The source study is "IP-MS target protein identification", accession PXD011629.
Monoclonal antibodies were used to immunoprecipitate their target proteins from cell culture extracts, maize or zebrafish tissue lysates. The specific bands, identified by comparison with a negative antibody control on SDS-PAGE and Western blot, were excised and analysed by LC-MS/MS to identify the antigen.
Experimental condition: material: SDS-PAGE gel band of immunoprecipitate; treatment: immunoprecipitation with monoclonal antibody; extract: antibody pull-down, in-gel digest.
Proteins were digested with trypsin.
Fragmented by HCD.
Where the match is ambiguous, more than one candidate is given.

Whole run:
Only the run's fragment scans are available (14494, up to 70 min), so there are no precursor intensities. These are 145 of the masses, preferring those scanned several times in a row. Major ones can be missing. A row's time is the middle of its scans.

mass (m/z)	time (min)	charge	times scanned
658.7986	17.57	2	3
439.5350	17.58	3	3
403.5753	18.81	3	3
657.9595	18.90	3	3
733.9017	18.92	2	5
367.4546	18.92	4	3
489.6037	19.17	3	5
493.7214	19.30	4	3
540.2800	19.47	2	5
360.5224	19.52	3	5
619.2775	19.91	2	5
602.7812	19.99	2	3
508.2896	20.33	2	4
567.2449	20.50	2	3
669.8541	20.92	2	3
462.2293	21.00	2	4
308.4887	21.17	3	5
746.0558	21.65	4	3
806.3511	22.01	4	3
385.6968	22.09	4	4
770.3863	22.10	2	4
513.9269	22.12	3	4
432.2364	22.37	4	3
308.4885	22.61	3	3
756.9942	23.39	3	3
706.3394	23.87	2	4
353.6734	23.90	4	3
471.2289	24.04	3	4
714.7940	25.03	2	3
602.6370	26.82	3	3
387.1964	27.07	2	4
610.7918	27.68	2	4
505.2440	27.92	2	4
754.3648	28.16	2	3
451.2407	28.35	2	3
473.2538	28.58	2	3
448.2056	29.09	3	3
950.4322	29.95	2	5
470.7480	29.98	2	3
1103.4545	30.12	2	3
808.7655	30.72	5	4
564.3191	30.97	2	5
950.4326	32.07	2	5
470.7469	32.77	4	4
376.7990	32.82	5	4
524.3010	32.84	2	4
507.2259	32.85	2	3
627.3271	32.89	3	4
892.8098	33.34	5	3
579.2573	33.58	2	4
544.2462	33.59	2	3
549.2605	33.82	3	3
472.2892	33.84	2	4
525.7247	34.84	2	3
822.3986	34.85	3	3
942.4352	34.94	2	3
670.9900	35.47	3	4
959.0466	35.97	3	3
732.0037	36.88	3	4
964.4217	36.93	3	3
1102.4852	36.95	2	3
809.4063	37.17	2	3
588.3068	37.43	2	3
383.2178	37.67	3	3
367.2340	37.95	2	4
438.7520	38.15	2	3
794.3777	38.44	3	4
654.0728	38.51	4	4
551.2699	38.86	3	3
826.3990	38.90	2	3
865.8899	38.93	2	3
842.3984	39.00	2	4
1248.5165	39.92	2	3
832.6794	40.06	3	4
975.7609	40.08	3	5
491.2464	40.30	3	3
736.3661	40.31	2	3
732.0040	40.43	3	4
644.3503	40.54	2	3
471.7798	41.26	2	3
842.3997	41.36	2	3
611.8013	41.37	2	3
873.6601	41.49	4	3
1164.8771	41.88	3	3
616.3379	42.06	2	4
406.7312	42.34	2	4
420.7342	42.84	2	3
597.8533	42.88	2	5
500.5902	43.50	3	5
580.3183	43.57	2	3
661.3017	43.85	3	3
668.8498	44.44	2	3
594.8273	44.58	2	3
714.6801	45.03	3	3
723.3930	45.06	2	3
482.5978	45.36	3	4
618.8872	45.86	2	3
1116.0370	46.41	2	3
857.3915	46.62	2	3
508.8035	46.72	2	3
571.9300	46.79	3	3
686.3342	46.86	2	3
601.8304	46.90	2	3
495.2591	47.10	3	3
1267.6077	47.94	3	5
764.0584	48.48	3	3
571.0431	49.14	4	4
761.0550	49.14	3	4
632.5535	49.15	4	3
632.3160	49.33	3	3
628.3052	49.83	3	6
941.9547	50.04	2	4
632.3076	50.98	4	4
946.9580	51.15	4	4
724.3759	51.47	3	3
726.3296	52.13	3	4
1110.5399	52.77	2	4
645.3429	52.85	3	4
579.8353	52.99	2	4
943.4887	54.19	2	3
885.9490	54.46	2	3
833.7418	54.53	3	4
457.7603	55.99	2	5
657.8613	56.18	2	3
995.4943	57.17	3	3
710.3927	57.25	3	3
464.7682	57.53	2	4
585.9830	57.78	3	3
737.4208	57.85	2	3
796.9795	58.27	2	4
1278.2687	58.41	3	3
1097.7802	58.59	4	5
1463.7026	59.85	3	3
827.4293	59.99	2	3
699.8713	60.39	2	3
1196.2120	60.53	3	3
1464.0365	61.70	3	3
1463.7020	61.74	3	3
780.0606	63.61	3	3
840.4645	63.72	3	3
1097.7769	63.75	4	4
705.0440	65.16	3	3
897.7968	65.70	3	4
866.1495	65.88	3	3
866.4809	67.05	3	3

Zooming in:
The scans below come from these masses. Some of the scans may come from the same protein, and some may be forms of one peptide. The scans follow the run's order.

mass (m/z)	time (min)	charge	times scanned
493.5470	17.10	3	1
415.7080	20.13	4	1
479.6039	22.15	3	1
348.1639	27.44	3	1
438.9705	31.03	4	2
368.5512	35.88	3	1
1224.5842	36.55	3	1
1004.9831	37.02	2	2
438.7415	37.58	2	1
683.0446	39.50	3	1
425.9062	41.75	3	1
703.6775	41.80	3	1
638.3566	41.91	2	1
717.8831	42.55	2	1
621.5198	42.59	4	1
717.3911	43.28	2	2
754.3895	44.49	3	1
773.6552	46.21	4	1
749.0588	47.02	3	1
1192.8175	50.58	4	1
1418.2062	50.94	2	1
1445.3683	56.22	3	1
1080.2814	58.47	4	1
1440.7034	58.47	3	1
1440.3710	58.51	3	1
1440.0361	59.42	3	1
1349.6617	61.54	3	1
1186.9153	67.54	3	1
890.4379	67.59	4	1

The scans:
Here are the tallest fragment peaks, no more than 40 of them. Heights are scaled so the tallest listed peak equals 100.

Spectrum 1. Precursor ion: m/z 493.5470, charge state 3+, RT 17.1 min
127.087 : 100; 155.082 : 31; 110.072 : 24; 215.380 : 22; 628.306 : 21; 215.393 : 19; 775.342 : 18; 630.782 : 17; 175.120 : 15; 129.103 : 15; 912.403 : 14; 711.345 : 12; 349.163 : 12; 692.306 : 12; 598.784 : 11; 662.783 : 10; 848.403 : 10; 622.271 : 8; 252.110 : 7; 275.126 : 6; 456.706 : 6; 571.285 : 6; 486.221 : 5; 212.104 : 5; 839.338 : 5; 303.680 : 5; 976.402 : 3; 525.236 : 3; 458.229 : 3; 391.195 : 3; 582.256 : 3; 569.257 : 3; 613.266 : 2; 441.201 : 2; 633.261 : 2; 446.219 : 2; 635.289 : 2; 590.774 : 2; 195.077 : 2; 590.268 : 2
Rank 1: GPPNHHM[Oxidation]GPM[Oxidation]SER
Confidence: 99%
Source protein: pre-mRNA 3' end processing protein WDR33 (WDR33, Q9C0J8, Homo sapiens)
Marked peaks: 110.072 -> imm. H; 127.087 -> a2; 155.082 -> b2; 175.120 -> y1; 212.104 -> internal PN; 252.110 -> internal NH; 275.126 -> internal HH; 349.163 -> internal PNH; 391.195 -> y3; 446.219 -> internal PPNH; 486.221 -> internal PNHH; 571.285 -> y5-64; 628.306 -> y6-64; 630.782 -> y11-64^2; 633.261 -> internal PNHHM[Oxidation]; 635.289 -> y5; 662.783 -> y11^2; 692.306 -> y6; 775.342 -> y7-64; 839.338 -> y7; 912.403 -> y8-64; 976.402 -> y8

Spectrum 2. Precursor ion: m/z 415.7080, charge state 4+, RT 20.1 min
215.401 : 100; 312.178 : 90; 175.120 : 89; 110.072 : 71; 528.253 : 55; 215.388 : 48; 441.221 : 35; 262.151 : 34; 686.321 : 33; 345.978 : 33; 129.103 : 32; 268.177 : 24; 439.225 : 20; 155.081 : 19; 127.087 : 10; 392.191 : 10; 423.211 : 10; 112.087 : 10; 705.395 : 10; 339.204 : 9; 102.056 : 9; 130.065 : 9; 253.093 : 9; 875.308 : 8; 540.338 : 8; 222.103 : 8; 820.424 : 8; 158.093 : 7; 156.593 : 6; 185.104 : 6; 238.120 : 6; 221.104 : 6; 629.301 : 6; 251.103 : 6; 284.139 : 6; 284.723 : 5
Rank 1: KRPWHDGPGTSEHR
Confidence: 99%
Source protein: pre-mRNA 3' end processing protein WDR33 (WDR33, Q9C0J8, Homo sapiens)
Marked peaks: 102.056 -> imm. E; 110.072 -> imm. H; 112.087 -> imm. R-17; 127.087 -> internal GP-28; 155.081 -> internal GP; 156.593 -> y2^2; 158.093 -> y1-17; 175.120 -> y1; 253.093 -> internal HD; 268.177 -> b2-17; 284.139 -> internal PW; 312.178 -> y2; 392.191 -> y7^2; 423.211 -> y3-18; 439.225 -> b7^2; 441.221 -> y3; 528.253 -> y4; 629.301 -> y5; 686.321 -> y6; 705.395 -> b5; 820.424 -> b6

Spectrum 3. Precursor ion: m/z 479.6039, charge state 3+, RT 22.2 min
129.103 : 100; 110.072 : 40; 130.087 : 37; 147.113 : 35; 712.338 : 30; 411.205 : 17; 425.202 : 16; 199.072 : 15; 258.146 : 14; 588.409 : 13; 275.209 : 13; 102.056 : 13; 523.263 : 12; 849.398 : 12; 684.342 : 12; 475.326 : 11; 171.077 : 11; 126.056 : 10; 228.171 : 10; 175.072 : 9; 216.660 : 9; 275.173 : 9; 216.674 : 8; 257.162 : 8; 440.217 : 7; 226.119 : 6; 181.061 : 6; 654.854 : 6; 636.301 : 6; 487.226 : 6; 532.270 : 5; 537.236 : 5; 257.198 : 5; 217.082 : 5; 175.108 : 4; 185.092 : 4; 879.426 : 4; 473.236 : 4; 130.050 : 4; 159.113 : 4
Rank 1: KEAYDTLIKDLK
Confidence: 90%
Source protein: Tumor necrosis factor receptor superfamily member 6 (FAS, P25445, Homo sapiens)
Marked peaks: 102.056 -> imm. E; 129.103 -> y1-18; 130.087 -> y1-17; 147.113 -> y1; 258.146 -> b2; 411.205 -> b7^2; 654.854 -> y11^2

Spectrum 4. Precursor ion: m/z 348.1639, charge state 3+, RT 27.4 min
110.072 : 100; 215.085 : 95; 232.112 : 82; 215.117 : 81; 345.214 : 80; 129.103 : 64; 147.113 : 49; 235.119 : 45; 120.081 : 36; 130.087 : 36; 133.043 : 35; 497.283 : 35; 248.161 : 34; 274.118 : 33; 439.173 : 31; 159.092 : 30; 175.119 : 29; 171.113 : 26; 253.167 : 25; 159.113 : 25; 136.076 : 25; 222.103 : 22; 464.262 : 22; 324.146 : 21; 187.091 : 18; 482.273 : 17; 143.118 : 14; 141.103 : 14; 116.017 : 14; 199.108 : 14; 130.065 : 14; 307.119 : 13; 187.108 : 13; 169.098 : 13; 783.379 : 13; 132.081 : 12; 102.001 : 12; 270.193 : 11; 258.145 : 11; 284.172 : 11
Rank 1: C[Carbamidomethyl]VDWHPTK
Confidence: 99%
Source protein: pre-mRNA 3' end processing protein WDR33 (WDR33, Q9C0J8, Homo sapiens)
Marked peaks: 110.072 -> imm. H; 129.103 -> y1-18; 130.087 -> y1-17; 133.043 -> a1; 147.113 -> y1; 159.092 -> imm. W; 232.112 -> a2; 248.161 -> y2; 345.214 -> y3; 439.173 -> internal DWH; 464.262 -> y4-18; 482.273 -> y4; 783.379 -> y6

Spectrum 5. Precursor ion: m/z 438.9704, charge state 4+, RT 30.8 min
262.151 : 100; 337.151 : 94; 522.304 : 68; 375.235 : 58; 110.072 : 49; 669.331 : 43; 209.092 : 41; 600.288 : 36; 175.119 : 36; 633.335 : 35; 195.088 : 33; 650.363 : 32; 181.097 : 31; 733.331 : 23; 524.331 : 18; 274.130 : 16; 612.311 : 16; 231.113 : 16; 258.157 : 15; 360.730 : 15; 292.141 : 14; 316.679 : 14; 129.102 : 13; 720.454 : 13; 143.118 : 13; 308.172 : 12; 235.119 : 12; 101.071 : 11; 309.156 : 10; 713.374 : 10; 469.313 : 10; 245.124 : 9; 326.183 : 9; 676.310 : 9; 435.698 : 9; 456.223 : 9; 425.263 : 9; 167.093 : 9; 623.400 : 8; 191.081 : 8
Rank 1: GPHPPGGLLGHGPQEM[Oxidation]R
Confidence: 90%
Source protein: pre-mRNA 3' end processing protein WDR33 (WDR33, Q9C0J8, Homo sapiens)
Marked peaks: 101.071 -> imm. Q; 110.072 -> imm. H; 175.119 -> y1; 258.157 -> y2-64; 274.130 -> b3-18; 292.141 -> b3; 308.172 -> internal LGH; 309.156 -> internal PPGG; 435.698 -> y7^2; 600.288 -> b7; 612.311 -> y5-64; 669.331 -> y6-64; 676.310 -> y5; 713.374 -> b8; 733.331 -> y6

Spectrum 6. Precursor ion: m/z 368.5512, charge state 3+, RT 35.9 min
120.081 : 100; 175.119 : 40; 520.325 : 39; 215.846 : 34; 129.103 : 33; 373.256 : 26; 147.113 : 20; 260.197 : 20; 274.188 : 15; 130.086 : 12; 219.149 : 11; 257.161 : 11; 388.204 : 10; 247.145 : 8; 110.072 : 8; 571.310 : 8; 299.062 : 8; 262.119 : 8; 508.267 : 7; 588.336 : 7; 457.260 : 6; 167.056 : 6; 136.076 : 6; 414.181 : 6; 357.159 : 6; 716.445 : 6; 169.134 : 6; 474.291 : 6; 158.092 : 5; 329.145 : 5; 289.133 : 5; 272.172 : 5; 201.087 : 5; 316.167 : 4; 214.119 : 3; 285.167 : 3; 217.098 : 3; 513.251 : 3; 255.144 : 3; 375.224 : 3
Rank 1: VKC[Carbamidomethyl]PVFVVR
Confidence: 99%
Source protein: pre-mRNA 3' end processing protein WDR33 (WDR33, Q9C0J8, Homo sapiens)
Marked peaks: 120.081 -> imm. F; 158.092 -> y1-17; 175.119 -> y1; 219.149 -> internal VF-28; 247.145 -> internal VF; 257.161 -> y2-17; 274.188 -> y2; 289.133 -> internal KC[Carbamidomethyl]; 357.159 -> internal C[Carbamidomethyl]PV; 373.256 -> y3; 388.204 -> b3; 520.325 -> y4; 716.445 -> y6

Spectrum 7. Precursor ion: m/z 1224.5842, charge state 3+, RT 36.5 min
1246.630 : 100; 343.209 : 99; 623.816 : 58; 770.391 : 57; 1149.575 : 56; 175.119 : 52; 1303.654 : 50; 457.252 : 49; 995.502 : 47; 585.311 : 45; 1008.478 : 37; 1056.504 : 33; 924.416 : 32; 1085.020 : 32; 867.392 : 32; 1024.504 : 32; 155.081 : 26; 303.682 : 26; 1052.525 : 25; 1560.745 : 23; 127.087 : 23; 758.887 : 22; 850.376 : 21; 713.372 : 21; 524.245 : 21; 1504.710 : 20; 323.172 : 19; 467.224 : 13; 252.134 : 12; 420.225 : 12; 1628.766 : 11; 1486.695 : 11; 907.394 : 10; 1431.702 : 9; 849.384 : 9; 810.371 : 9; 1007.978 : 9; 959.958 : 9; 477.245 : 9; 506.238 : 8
Rank 1: GPPGSQSQQGPPQGSLGPPPQGGM[Oxidation]QGPPGPQGQQNPAR
Confidence: 99%
Source protein: pre-mRNA 3' end processing protein WDR33 (WDR33, Q9C0J8, Homo sapiens)
Marked peaks: 127.087 -> a2; 155.081 -> b2; 175.119 -> y1; 252.134 -> b3; 323.172 -> internal PPQ; 343.209 -> y3; 420.225 -> internal PPPQ; 457.252 -> y4; 467.224 -> internal PPGSQ; 477.245 -> internal PPPQG; 506.238 -> b6-18; 524.245 -> b6; 585.311 -> y5; 623.816 -> y12^2; 713.372 -> y6; 770.391 -> y7; 849.384 -> b9-18; 850.376 -> b9-17; 867.392 -> b9; 907.394 -> b10-17; 924.416 -> b10; 995.502 -> y9; 1007.978 -> y20^2; 1024.504 -> y21-64^2; 1052.525 -> y10; 1056.504 -> y21^2; 1085.020 -> y22^2; 1149.575 -> y11; 1246.630 -> y12; 1303.654 -> y13; 1431.702 -> y14; 1486.695 -> b16-17; 1560.745 -> b17

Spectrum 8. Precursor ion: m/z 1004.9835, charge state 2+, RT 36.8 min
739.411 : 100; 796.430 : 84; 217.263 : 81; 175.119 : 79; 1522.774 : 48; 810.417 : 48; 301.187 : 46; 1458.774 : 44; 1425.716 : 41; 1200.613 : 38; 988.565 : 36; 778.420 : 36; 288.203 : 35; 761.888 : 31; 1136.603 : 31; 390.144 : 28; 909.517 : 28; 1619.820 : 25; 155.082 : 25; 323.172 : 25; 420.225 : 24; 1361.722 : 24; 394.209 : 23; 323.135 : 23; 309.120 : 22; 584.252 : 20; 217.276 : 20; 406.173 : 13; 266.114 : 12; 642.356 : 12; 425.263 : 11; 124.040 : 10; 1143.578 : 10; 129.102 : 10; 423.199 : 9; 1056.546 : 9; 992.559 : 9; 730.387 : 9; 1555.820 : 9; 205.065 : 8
Rank 1: GM[Oxidation]QGPPPQGSM[Oxidation]LGPPQELR
Confidence: 99%
Source protein: pre-mRNA 3' end processing protein WDR33 (WDR33, Q9C0J8, Homo sapiens)
Marked peaks: 155.082 -> internal GP; 175.119 -> y1; 205.065 -> b2; 288.203 -> y2; 323.172 -> internal PPQ; 390.144 -> b4; 420.225 -> internal PPPQ; 423.199 -> b5-64; 584.252 -> b6; 642.356 -> y5; 739.411 -> y6; 761.888 -> y14^2; 778.420 -> y7-18; 796.430 -> y7; 810.417 -> y15^2; 909.517 -> y8; 992.559 -> y9-64; 1056.546 -> y9; 1136.603 -> y11-64; 1143.578 -> y10; 1200.613 -> y11; 1361.722 -> y13-64; 1425.716 -> y13; 1458.774 -> y14-64; 1522.774 -> y14; 1555.820 -> y15-64; 1619.820 -> y15

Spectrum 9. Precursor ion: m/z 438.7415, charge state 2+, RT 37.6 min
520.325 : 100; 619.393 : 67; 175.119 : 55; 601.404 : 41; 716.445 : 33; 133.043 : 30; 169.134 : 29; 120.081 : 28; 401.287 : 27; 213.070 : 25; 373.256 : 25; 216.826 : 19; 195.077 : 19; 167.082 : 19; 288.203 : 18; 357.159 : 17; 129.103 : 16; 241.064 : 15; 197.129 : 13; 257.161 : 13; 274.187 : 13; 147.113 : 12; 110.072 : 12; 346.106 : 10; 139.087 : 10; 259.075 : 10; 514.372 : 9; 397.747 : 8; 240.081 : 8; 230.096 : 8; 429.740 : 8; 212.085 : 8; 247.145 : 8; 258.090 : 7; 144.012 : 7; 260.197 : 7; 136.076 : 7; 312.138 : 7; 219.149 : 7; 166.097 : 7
Relative to scan 6, this peptide measures about 227.16 Da lighter. Shared peaks include scan 6's y1, y2, y3, y4 and y6.
Rank 1: C[Carbamidomethyl]PVFVVR
Confidence: 99%
Source protein: pre-mRNA 3' end processing protein WDR33 (WDR33, Q9C0J8, Homo sapiens)
Marked peaks: 120.081 -> imm. F; 133.043 -> a1; 169.134 -> internal PV-28; 175.119 -> y1; 197.129 -> internal PV; 219.149 -> internal VF-28; 230.096 -> a2; 240.081 -> b2-18; 247.145 -> internal VF; 257.161 -> y2-17; 258.090 -> b2; 274.187 -> y2; 357.159 -> b3; 373.256 -> y3; 429.740 -> prec-18^2; 520.325 -> y4; 619.393 -> y5; 716.445 -> y6

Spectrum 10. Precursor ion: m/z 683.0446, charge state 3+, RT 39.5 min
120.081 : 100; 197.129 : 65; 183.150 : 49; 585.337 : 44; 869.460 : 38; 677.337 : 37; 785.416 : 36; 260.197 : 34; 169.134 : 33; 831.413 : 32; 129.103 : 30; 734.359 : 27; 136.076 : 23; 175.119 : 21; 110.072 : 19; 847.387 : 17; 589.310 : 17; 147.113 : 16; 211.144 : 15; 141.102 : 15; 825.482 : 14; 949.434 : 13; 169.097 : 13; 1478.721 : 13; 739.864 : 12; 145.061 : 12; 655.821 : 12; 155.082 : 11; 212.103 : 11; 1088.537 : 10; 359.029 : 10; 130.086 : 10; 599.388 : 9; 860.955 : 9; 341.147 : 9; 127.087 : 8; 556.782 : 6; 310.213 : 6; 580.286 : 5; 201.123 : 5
Rank 1: VPIPAPNEVLNDRKEDIK
Confidence: 90%
Source protein: pre-mRNA 3' end processing protein WDR33 (WDR33, Q9C0J8, Homo sapiens)
Marked peaks: 129.103 -> y1-18; 130.086 -> y1-17; 147.113 -> y1; 169.134 -> a2; 197.129 -> b2; 260.197 -> y2; 310.213 -> b3; 341.147 -> internal PNE; 785.416 -> y13^2; 860.955 -> y15-17^2; 869.460 -> y15^2

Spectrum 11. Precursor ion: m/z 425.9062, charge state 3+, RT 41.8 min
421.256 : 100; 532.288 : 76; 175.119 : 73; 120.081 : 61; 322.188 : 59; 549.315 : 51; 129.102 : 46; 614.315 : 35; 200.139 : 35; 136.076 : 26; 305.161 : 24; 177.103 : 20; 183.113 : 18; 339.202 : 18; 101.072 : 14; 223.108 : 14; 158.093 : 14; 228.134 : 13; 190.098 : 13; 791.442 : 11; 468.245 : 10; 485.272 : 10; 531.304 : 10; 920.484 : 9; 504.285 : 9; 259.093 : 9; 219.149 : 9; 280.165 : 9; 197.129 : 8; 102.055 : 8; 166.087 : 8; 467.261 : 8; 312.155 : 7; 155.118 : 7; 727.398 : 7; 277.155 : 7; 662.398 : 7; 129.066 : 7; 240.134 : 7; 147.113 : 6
Rank 1: NLKEELQVFR
Confidence: 99%
Source protein: pre-mRNA 3' end processing protein WDR33 (WDR33, Q9C0J8, Homo sapiens)
Marked peaks: 101.072 -> imm. Q; 102.055 -> imm. E; 120.081 -> imm. F; 158.093 -> y1-17; 175.119 -> y1; 200.139 -> a2; 228.134 -> b2; 259.093 -> internal EE; 305.161 -> y2-17; 322.188 -> y2; 339.202 -> b3-17; 421.256 -> y3; 467.261 -> b4-18; 468.245 -> b4-17; 485.272 -> b4; 531.304 -> y4-18; 532.288 -> y4-17; 549.315 -> y4; 614.315 -> b5; 662.398 -> y5; 727.398 -> b6; 791.442 -> y6; 920.484 -> y7

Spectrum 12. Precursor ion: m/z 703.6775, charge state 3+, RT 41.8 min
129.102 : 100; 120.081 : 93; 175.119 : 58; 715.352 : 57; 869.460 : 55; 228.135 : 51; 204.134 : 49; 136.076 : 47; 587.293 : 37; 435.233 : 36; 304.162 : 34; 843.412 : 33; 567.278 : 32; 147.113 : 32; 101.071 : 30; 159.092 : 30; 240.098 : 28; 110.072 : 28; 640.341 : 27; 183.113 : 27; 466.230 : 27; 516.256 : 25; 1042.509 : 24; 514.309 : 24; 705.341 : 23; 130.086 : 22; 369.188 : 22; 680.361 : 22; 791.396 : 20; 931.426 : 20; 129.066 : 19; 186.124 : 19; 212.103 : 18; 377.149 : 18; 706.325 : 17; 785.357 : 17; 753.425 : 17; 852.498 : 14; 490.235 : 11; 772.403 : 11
Rank 1: RPDFAQQQAMQQLTFDGK
Confidence: 99%
Source protein: pre-mRNA 3' end processing protein WDR33 (WDR33, Q9C0J8, Homo sapiens)
Marked peaks: 101.071 -> imm. Q; 120.081 -> imm. F; 129.102 -> y1-18; 130.086 -> y1-17; 147.113 -> y1; 186.124 -> y2-18; 204.134 -> y2; 369.188 -> b3; 466.230 -> y4; 516.256 -> b4; 567.278 -> y5; 587.293 -> b5; 680.361 -> y6; 706.325 -> b12-18^2; 715.352 -> b6; 791.396 -> y7-17; 843.412 -> b7; 1042.509 -> b9

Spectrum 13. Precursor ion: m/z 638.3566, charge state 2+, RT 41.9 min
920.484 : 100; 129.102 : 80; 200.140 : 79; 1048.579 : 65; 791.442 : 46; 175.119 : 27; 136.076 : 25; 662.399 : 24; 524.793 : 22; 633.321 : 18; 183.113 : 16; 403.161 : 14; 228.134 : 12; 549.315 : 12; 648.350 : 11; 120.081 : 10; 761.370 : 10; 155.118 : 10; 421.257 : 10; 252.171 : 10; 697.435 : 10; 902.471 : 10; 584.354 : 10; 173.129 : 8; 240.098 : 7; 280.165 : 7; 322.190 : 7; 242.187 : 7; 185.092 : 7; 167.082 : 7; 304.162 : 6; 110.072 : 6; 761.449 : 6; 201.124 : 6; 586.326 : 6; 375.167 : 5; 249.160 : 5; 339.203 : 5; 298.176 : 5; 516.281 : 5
Same neutral mass as scan 11, in a different charge state and at about the same time. The peaks in common include scan 11's b2, y1, y2, y3, y4, y5, y6 and y7.
Rank 1: NLKEELQVFR
Confidence: 99%
Source protein: pre-mRNA 3' end processing protein WDR33 (WDR33, Q9C0J8, Homo sapiens)
Marked peaks: 120.081 -> imm. F; 175.119 -> y1; 200.140 -> a2; 228.134 -> b2; 242.187 -> internal LK; 322.190 -> y2; 339.203 -> b3-17; 421.257 -> y3; 516.281 -> y8-17^2; 524.793 -> y8^2; 549.315 -> y4; 662.399 -> y5; 791.442 -> y6; 902.471 -> y7-18; 920.484 -> y7; 1048.579 -> y8

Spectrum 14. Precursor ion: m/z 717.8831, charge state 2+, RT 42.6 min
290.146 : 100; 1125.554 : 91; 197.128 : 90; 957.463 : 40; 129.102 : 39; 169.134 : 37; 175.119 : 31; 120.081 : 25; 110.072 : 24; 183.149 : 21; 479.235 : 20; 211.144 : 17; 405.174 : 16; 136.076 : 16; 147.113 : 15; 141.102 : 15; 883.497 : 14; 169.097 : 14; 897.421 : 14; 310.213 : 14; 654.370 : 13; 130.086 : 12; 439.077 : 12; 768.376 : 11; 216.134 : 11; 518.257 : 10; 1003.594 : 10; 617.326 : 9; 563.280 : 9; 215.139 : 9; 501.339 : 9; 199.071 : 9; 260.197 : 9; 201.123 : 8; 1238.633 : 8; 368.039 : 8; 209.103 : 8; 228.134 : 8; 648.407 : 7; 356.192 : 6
Relative to scan 10, the neutral mass is about 612.36 Da lighter. The peaks in common include scan 10's b2 and b3. Moved by the same mass, divided by the ion's charge: scan 10's y13^2 to 479.235 (y8^2 here), y15^2 to 563.280 (y10^2 here).
Rank 1: VPIPAPNEVLN[Deamidated]DR
Confidence: 99%
Source protein: pre-mRNA 3' end processing protein WDR33 (WDR33, Q9C0J8, Homo sapiens)
Marked peaks: 141.102 -> internal PA-28; 169.097 -> internal PA; 169.134 -> a2; 175.119 -> y1; 183.149 -> internal PI-28; 197.128 -> b2; 211.144 -> internal PI; 290.146 -> y2; 310.213 -> b3; 405.174 -> y3; 479.235 -> y8^2; 518.257 -> y4; 563.280 -> y10^2; 617.326 -> y5; 957.463 -> y8; 1125.554 -> y10; 1238.633 -> y11

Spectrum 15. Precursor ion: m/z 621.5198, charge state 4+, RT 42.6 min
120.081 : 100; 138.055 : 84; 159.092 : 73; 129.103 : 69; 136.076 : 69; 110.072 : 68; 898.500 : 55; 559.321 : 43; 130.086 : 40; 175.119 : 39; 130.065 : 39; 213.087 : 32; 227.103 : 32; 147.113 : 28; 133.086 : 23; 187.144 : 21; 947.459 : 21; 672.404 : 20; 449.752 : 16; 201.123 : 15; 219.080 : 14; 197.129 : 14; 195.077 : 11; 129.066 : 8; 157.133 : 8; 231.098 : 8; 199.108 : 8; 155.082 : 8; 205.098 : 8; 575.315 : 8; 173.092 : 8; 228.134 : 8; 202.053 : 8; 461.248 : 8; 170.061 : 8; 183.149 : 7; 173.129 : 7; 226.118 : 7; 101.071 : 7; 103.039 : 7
Rank 1: AM[Oxidation]TWSHNDMWM[Oxidation]LTADHGGYVK
Confidence: 30%
Lower-ranked matches: AM[Oxidation]TWSHNDM[Oxidation]WMLTADHGGYVK (25%)
The fragments leave the site open.
Source protein: pre-mRNA 3' end processing protein WDR33 (WDR33, Q9C0J8, Homo sapiens), if the peptide is right
Marked peaks under the best match: 110.072 -> imm. H; 129.103 -> y1-18; 130.086 -> y1-17; 136.076 -> imm. Y; 147.113 -> y1; 155.082 -> b2-64; 159.092 -> imm. W; 219.080 -> b2; 947.459 -> y9

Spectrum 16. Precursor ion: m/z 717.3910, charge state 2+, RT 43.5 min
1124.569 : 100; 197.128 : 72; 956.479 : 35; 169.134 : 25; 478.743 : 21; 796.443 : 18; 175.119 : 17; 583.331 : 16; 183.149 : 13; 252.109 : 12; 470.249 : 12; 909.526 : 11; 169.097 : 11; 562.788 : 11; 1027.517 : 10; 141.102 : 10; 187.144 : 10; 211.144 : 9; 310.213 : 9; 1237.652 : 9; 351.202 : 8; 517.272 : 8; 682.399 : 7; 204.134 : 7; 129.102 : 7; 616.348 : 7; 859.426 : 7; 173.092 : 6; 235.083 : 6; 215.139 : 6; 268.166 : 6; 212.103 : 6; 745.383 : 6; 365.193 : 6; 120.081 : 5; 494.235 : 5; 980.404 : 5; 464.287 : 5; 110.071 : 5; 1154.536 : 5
Against scan 14, the neutral mass is about 0.98 Da lighter. Recurring here: scan 14's b2, b3 and y1. Moved by the same mass, divided by the ion's charge: that scan's y4 to 517.272, y8 to 956.479, y8^2 to 478.743, y10 to 1124.569, y10^2 to 562.788.
Rank 1: VPIPAPNEVLNDR
Confidence: 99%
Source protein: pre-mRNA 3' end processing protein WDR33 (WDR33, Q9C0J8, Homo sapiens)
Marked peaks: 141.102 -> internal PA-28; 169.097 -> internal PA; 169.134 -> a2; 175.119 -> y1; 183.149 -> internal PI-28; 197.128 -> b2; 211.144 -> internal PI; 212.103 -> internal PN; 310.213 -> b3; 478.743 -> y8^2; 517.272 -> y4; 562.788 -> y10^2; 745.383 -> y6; 859.426 -> y7; 956.479 -> y8; 1027.517 -> y9; 1124.569 -> y10; 1237.652 -> y11

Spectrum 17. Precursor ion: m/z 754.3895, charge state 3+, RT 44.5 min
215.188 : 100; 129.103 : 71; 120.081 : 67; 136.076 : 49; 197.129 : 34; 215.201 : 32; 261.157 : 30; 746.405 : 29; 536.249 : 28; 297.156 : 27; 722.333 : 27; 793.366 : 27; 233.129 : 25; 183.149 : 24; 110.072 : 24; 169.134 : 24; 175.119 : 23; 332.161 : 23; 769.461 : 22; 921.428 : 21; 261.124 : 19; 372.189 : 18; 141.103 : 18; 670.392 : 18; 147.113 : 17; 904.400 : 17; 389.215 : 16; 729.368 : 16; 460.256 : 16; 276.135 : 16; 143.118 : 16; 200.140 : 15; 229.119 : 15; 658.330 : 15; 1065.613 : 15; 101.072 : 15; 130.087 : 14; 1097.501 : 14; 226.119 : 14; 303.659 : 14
Rank 1: VPYAKPIPAQFQQAWM[Oxidation]QNK
Confidence: 99%
Source protein: pre-mRNA 3' end processing protein WDR33 (WDR33, Q9C0J8, Homo sapiens)
Marked peaks: 101.072 -> imm. Q; 120.081 -> imm. F; 129.103 -> y1-18; 130.087 -> y1-17; 136.076 -> imm. Y; 147.113 -> y1; 169.134 -> a2; 197.129 -> b2; 200.140 -> internal AK; 233.129 -> internal PY-28; 261.124 -> internal PY; 261.157 -> y2; 276.135 -> internal QF; 297.156 -> internal PAQ; 332.161 -> internal PYA; 372.189 -> y3-17; 389.215 -> y3; 460.256 -> internal PYAK; 536.249 -> y4; 658.330 -> y5-64; 670.392 -> internal PYAKPI; 722.333 -> y5; 729.368 -> y6-64; 769.461 -> b7; 793.366 -> y6; 904.400 -> y7-17; 921.428 -> y7; 1065.613 -> b10

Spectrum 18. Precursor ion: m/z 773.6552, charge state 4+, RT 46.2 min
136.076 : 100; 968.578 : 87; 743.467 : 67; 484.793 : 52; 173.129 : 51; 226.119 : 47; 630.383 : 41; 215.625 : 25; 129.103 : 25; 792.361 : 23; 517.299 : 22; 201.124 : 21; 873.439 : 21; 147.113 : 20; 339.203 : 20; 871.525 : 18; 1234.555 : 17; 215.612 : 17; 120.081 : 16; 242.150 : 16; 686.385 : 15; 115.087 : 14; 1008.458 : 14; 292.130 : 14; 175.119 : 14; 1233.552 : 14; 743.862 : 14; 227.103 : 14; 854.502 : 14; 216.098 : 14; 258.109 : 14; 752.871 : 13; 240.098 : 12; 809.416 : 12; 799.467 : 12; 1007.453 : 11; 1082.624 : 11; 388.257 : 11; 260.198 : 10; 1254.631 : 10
Rank 1: KKTQAEIEQEM[Oxidation]ATLQYTNPQLLEQLK
Confidence: 99%
Source protein: pre-mRNA 3' end processing protein WDR33 (WDR33, Q9C0J8, Homo sapiens)
Marked peaks: 129.103 -> b2^2; 136.076 -> imm. Y; 147.113 -> y1; 216.098 -> internal TN; 226.119 -> internal PQ; 240.098 -> internal EQ-18; 242.150 -> internal LQ; 258.109 -> internal EQ; 260.198 -> y2; 292.130 -> internal QY; 339.203 -> internal PQL; 388.257 -> y3; 484.793 -> y8^2; 517.299 -> y4; 630.383 -> y5; 686.385 -> b6; 743.467 -> y6; 743.862 -> b13-18^2; 752.871 -> b13^2; 799.467 -> b7; 809.416 -> b14^2; 854.502 -> y7-17; 871.525 -> y7; 873.439 -> b15^2; 968.578 -> y8; 1082.624 -> y9

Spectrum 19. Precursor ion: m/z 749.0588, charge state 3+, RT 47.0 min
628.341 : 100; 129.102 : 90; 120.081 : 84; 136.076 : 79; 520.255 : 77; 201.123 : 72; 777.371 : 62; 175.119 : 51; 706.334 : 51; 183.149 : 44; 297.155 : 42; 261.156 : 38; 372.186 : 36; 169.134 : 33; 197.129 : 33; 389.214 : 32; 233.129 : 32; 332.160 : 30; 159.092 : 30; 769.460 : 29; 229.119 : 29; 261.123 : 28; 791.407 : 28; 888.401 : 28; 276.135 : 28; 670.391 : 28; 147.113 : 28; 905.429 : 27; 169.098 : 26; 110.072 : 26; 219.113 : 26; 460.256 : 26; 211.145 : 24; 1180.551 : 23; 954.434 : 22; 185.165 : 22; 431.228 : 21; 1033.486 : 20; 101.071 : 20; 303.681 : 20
Compared with scan 17, the neutral mass is about 15.99 Da lighter. The peaks in common include that scan's b2, b7, y1, y2 and y3. Shifted by that mass: scan 17's y4 to 520.255, y5 to 706.334, y6 to 777.371, y7 to 905.429.
Rank 1: VPYAKPIPAQFQQAWMQNK
Confidence: 99%
Source protein: pre-mRNA 3' end processing protein WDR33 (WDR33, Q9C0J8, Homo sapiens)
Marked peaks: 101.071 -> imm. Q; 120.081 -> imm. F; 129.102 -> y1-18; 136.076 -> imm. Y; 147.113 -> y1; 159.092 -> imm. W; 169.098 -> internal PA; 169.134 -> a2; 183.149 -> internal PI-28; 197.129 -> b2; 211.145 -> internal PI; 233.129 -> internal PY-28; 261.123 -> internal PY; 261.156 -> y2; 276.135 -> internal QF; 297.155 -> internal PAQ; 332.160 -> internal PYA; 372.186 -> y3-17; 389.214 -> y3; 431.228 -> b4; 460.256 -> internal PYAK; 520.255 -> y4; 670.391 -> internal PYAKPI; 706.334 -> y5; 769.460 -> b7; 777.371 -> y6; 888.401 -> y7-17; 905.429 -> y7; 1033.486 -> y8; 1180.551 -> y9

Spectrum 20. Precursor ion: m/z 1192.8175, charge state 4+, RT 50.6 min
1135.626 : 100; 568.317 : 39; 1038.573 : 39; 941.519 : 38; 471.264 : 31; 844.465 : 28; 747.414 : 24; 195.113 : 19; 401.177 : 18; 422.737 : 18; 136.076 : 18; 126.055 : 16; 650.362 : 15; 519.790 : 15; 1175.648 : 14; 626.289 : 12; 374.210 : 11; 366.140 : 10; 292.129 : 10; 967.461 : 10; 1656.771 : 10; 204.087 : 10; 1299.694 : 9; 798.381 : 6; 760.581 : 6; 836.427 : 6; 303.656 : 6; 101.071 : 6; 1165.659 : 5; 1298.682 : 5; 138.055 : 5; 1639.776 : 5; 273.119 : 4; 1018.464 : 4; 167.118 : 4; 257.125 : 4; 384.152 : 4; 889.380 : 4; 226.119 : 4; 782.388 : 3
Rank 1: unknown

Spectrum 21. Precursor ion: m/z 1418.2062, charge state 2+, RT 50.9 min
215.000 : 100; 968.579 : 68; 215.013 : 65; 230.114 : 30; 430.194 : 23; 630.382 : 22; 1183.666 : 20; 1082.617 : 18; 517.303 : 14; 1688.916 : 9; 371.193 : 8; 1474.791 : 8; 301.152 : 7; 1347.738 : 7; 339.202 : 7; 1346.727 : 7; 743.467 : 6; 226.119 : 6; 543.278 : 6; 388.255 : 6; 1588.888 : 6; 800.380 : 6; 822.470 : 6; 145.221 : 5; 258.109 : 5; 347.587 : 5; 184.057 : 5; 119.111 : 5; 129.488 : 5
Compared with scan 18, the neutral mass is about 256.19 Da lighter. Recurring here: that scan's y3, y4, y5, y6, y8 and y9. Shifted by that mass: that scan's b6 to 430.194 (b4 here), b7 to 543.278 (b5 here).
Rank 1: TQAEIEQEM[Oxidation]ATLQYTNPQLLEQLK
Confidence: 99%
Source protein: pre-mRNA 3' end processing protein WDR33 (WDR33, Q9C0J8, Homo sapiens)
Marked peaks: 226.119 -> internal PQ; 230.114 -> b2; 258.109 -> internal EQ; 301.152 -> b3; 339.202 -> internal PQL; 371.193 -> internal IEQ; 388.255 -> y3; 430.194 -> b4; 517.303 -> y4; 543.278 -> b5; 630.382 -> y5; 743.467 -> y6; 800.380 -> b7; 968.579 -> y8; 1082.617 -> y9; 1183.666 -> y10; 1346.727 -> y11; 1347.738 -> y11 13C; 1474.791 -> y12; 1688.916 -> y14

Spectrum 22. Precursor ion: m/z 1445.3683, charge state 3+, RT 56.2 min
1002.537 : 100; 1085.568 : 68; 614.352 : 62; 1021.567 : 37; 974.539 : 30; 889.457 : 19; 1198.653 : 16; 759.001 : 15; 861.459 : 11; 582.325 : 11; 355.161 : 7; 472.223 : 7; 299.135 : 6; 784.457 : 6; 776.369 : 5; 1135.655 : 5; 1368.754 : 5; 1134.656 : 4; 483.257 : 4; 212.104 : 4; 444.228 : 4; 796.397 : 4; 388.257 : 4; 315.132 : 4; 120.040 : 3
Rank 1: DRYNLNLLPGM[Oxidation]SEDGVEYDDLEPNSLAVIPGM[Oxidation]GIPEQLK
Confidence: 60%
Source protein: pre-mRNA 3' end processing protein WDR33 (WDR33, Q9C0J8, Homo sapiens), if the peptide is right
Marked peaks: 212.104 -> internal PN; 299.135 -> internal PNS; 355.161 -> internal PEQ; 388.257 -> y3; 472.223 -> internal PGM[Oxidation]GI; 483.257 -> internal PNSLA; 582.325 -> internal PNSLAV; 614.352 -> y5; 776.369 -> b6; 784.457 -> y7; 861.459 -> a7; 889.457 -> b7; 974.539 -> a8; 1002.537 -> b8; 1021.567 -> y10-64; 1085.568 -> y10; 1134.656 -> y11-64; 1135.655 -> y11-64 13C; 1198.653 -> y11; 1368.754 -> y13

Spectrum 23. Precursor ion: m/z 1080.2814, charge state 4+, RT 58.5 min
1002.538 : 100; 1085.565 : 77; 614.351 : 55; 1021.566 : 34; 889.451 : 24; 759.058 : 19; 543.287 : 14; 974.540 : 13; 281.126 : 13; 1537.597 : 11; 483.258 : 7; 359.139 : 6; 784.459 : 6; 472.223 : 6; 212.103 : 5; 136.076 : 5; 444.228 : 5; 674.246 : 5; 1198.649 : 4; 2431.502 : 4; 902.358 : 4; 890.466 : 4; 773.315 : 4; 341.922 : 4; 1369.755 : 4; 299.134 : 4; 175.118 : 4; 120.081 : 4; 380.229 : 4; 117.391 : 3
Rank 1: DRYNLNLLPGMSEDGVEYDDLEPNSLAVIPGM[Oxidation]GIPEQLK
Confidence: 60%
Source protein: pre-mRNA 3' end processing protein WDR33 (WDR33, Q9C0J8, Homo sapiens), if the peptide is right
Marked peaks: 136.076 -> imm. Y; 212.103 -> internal PN; 281.126 -> internal PNS-18; 299.134 -> internal PNS; 359.139 -> internal PGM[Oxidation]G; 472.223 -> internal PGM[Oxidation]GI; 483.258 -> internal PNSLA; 543.287 -> y10^2; 614.351 -> y5; 784.459 -> y7; 889.451 -> b7; 974.540 -> a8; 1002.538 -> b8; 1021.566 -> y10-64; 1085.565 -> y10; 1198.649 -> y11

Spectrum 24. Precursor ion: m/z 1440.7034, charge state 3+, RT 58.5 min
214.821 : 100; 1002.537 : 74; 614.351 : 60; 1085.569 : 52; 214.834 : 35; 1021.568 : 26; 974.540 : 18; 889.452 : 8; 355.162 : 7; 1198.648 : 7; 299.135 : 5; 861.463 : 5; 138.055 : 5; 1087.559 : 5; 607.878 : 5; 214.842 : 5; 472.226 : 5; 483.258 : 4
Rank 1: DRYNLNLLPGMSEDGVEYDDLEPNSLAVIPGM[Oxidation]GIPEQLK isolated at M+2
Confidence: 50%
Lower-ranked matches: DRYNLNLLPGMSEDGVEYDDLEPNSLAVIP[Oxidation]GMGIPEQLK isolated at M+2 (5%)
The fragments leave the site open.
Source protein: pre-mRNA 3' end processing protein WDR33 (WDR33, Q9C0J8, Homo sapiens), if the peptide is right
Marked peaks under the best match: 299.135 -> internal PNS; 355.162 -> internal PEQ; 472.226 -> internal PGM[Oxidation]GI; 483.258 -> internal PNSLA; 614.351 -> y5; 861.463 -> a7; 889.452 -> b7; 974.540 -> a8; 1002.537 -> b8; 1021.568 -> y10-64; 1085.569 -> y10; 1198.648 -> y11

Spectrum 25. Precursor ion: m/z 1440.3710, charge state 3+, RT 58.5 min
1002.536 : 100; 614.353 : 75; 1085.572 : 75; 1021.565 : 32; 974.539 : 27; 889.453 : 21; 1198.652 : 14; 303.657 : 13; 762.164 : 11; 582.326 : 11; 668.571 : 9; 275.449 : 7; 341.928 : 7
Rank 1: DRYNLNLLPGMSEDGVEYDDLEPNSLAVIPGM[Oxidation]GIPEQLK isolated at M+1
Confidence: 50%
Lower-ranked matches: DRYNLNLLPGMSEDGVEYDDLEPNSLAVIP[Oxidation]GMGIPEQLK isolated at M+1 (10%)
The fragments leave the site open.
Source protein: pre-mRNA 3' end processing protein WDR33 (WDR33, Q9C0J8, Homo sapiens), if the peptide is right
Marked peaks under the best match: 582.326 -> internal PNSLAV; 614.353 -> y5; 889.453 -> b7; 974.539 -> a8; 1002.536 -> b8; 1021.565 -> y10-64; 1085.572 -> y10; 1198.652 -> y11

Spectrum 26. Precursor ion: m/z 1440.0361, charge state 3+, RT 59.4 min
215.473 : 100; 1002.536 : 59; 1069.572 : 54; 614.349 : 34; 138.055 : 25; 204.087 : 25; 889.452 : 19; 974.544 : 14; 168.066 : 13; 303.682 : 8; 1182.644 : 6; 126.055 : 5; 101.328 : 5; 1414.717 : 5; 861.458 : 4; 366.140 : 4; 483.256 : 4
Rank 1: DRYNLNLLPGM[Oxidation]SEDGVEYDDLEPNSLAVIPGMGIPEQLK
Confidence: 60%
Source protein: pre-mRNA 3' end processing protein WDR33 (WDR33, Q9C0J8, Homo sapiens), if the peptide is right
Marked peaks: 483.256 -> internal PNSLA; 614.349 -> y5; 861.458 -> a7; 889.452 -> b7; 974.544 -> a8; 1002.536 -> b8; 1069.572 -> y10; 1182.644 -> y11

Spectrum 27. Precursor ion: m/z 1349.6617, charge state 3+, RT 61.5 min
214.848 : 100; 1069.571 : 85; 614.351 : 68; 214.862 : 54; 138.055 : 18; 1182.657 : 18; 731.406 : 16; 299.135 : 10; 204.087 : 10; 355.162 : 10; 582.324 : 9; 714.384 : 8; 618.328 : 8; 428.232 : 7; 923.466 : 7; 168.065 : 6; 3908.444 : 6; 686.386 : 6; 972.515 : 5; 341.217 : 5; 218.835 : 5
Rank 1: YNLNLLPGM[Oxidation]SEDGVEYDDLEPNSLAVIPGMGIPEQLK
Confidence: 60%
Source protein: pre-mRNA 3' end processing protein WDR33 (WDR33, Q9C0J8, Homo sapiens), if the peptide is right
Marked peaks: 299.135 -> internal PNS; 341.217 -> internal LNL; 355.162 -> internal PEQ; 582.324 -> internal PNSLAV; 614.351 -> y5; 618.328 -> b5; 714.384 -> b6-17; 731.406 -> b6; 972.515 -> y9; 1069.571 -> y10; 1182.657 -> y11

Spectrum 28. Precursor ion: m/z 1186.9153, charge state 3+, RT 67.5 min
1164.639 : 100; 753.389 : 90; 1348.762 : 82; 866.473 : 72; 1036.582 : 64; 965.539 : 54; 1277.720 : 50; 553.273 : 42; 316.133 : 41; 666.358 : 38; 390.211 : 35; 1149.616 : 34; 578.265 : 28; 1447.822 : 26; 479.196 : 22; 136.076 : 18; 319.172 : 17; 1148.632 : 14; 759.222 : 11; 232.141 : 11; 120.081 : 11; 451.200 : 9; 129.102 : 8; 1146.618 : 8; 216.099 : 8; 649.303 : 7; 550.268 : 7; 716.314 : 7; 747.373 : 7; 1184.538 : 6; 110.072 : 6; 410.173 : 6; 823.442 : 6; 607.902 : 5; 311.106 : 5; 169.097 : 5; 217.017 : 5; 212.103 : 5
Rank 1: EKMTQIMFETFSC[Carbamidomethyl]PAMYVSIQAVLSLYASGR
Confidence: 90%
Source protein: Actin-1 (ACT7_8, A0A8J8YQY4, Zea mays)
Marked peaks: 120.081 -> imm. F; 136.076 -> imm. Y; 169.097 -> internal PA; 216.099 -> internal ASG; 232.141 -> y2; 319.172 -> y3; 390.211 -> y4; 553.273 -> y5; 649.303 -> internal PAMYVS; 666.358 -> y6; 753.389 -> y7; 866.473 -> y8; 965.539 -> y9; 1036.582 -> y10; 1146.618 -> y11-18; 1164.639 -> y11; 1277.720 -> y12

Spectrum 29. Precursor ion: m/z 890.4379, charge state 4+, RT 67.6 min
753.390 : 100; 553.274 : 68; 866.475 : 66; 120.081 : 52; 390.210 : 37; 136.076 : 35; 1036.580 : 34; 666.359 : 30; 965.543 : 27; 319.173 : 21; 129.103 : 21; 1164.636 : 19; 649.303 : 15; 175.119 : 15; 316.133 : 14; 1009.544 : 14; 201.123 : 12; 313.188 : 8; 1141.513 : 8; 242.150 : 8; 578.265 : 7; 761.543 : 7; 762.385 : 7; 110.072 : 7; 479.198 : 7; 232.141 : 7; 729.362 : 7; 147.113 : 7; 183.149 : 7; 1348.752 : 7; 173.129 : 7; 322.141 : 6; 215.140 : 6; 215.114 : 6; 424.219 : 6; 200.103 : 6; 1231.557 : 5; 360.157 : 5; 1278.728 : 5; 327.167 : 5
The same neutral mass as scan 28, in a different charge state and at about the same time. Recurring here: scan 28's y4, y5, y6, y7, y8, y9, y10 and y11.
Rank 1: EKMTQIMFETFSC[Carbamidomethyl]PAMYVSIQAVLSLYASGR
Confidence: 90%
Source protein: Actin-1 (ACT7_8, A0A8J8YQY4, Zea mays)
Marked peaks: 120.081 -> imm. F; 136.076 -> imm. Y; 173.129 -> internal SI-28; 175.119 -> y1; 200.103 -> internal QA; 201.123 -> internal SI; 215.114 -> y2-17; 232.141 -> y2; 242.150 -> internal QI; 313.188 -> internal IQA; 319.173 -> y3; 322.141 -> internal YAS; 390.210 -> y4; 553.274 -> y5; 649.303 -> internal PAMYVS; 666.359 -> y6; 753.390 -> y7; 866.475 -> y8; 965.543 -> y9; 1036.580 -> y10; 1141.513 -> b19^2; 1164.636 -> y11

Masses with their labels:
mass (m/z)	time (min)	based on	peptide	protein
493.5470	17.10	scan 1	GPPNHHM[Oxidation]GPM[Oxidation]SER	WDR33
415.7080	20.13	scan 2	KRPWHDGPGTSEHR	WDR33
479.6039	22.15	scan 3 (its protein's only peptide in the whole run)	KEAYDTLIKDLK	FAS (rests on one peptide)
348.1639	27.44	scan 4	C[Carbamidomethyl]VDWHPTK	WDR33
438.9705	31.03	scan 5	GPHPPGGLLGHGPQEM[Oxidation]R	WDR33
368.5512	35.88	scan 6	VKC[Carbamidomethyl]PVFVVR	WDR33
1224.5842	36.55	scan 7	GPPGSQSQQGPPQGSLGPPPQGGM[Oxidation]QGPPGPQGQQNPAR	WDR33
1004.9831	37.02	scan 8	GM[Oxidation]QGPPPQGSM[Oxidation]LGPPQELR	WDR33
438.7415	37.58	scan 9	C[Carbamidomethyl]PVFVVR	WDR33
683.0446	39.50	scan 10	VPIPAPNEVLNDRKEDIK	WDR33
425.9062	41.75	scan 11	NLKEELQVFR	WDR33
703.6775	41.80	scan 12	RPDFAQQQAMQQLTFDGK	WDR33
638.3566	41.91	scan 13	NLKEELQVFR	WDR33
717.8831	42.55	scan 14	VPIPAPNEVLN[Deamidated]DR	WDR33
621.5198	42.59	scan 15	AM[Oxidation]TWSHNDMWM[Oxidation]LTADHGGYVK (only a guess)	WDR33, if the peptide is right
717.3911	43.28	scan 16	VPIPAPNEVLNDR	WDR33
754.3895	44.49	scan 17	VPYAKPIPAQFQQAWM[Oxidation]QNK	WDR33
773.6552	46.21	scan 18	KKTQAEIEQEM[Oxidation]ATLQYTNPQLLEQLK	WDR33
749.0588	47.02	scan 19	VPYAKPIPAQFQQAWMQNK	WDR33
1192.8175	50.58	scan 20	unassigned	-
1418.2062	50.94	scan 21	TQAEIEQEM[Oxidation]ATLQYTNPQLLEQLK	WDR33
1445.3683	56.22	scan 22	DRYNLNLLPGM[Oxidation]SEDGVEYDDLEPNSLAVIPGM[Oxidation]GIPEQLK (uncertain)	WDR33, if the peptide is right
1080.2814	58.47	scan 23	DRYNLNLLPGMSEDGVEYDDLEPNSLAVIPGM[Oxidation]GIPEQLK (uncertain)	WDR33, if the peptide is right
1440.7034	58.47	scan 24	DRYNLNLLPGMSEDGVEYDDLEPNSLAVIPGM[Oxidation]GIPEQLK isolated at M+2 (uncertain)	WDR33, if the peptide is right
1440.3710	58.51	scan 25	DRYNLNLLPGMSEDGVEYDDLEPNSLAVIPGM[Oxidation]GIPEQLK isolated at M+1 (uncertain)	WDR33, if the peptide is right
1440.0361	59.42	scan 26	DRYNLNLLPGM[Oxidation]SEDGVEYDDLEPNSLAVIPGMGIPEQLK (uncertain)	WDR33, if the peptide is right
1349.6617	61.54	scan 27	YNLNLLPGM[Oxidation]SEDGVEYDDLEPNSLAVIPGMGIPEQLK (uncertain)	WDR33, if the peptide is right
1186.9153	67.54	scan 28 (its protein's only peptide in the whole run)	EKMTQIMFETFSC[Carbamidomethyl]PAMYVSIQAVLSLYASGR	Actin-1 (A0A8J8YQY4) (rests on one peptide)
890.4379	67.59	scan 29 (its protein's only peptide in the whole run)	EKMTQIMFETFSC[Carbamidomethyl]PAMYVSIQAVLSLYASGR	Actin-1 (A0A8J8YQY4) (rests on one peptide)

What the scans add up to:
- Scans 1, 2, 4, 5, 6, 7, 8, 9, 10, 11, 12, 13, 14, 16, 17, 18, 19 and 21: 15 peptides of pre-mRNA 3' end processing protein WDR33 (WDR33, Q9C0J8, Homo sapiens). These scans cover residues 29-46, 118-126, 249-256, 319-328, 494-530, 535-560, 812-828, 835-891, 961-973 and 1232-1245 of its 1336 residues. Scans 15, 22, 23, 24, 25, 26 and 27 may belong here too.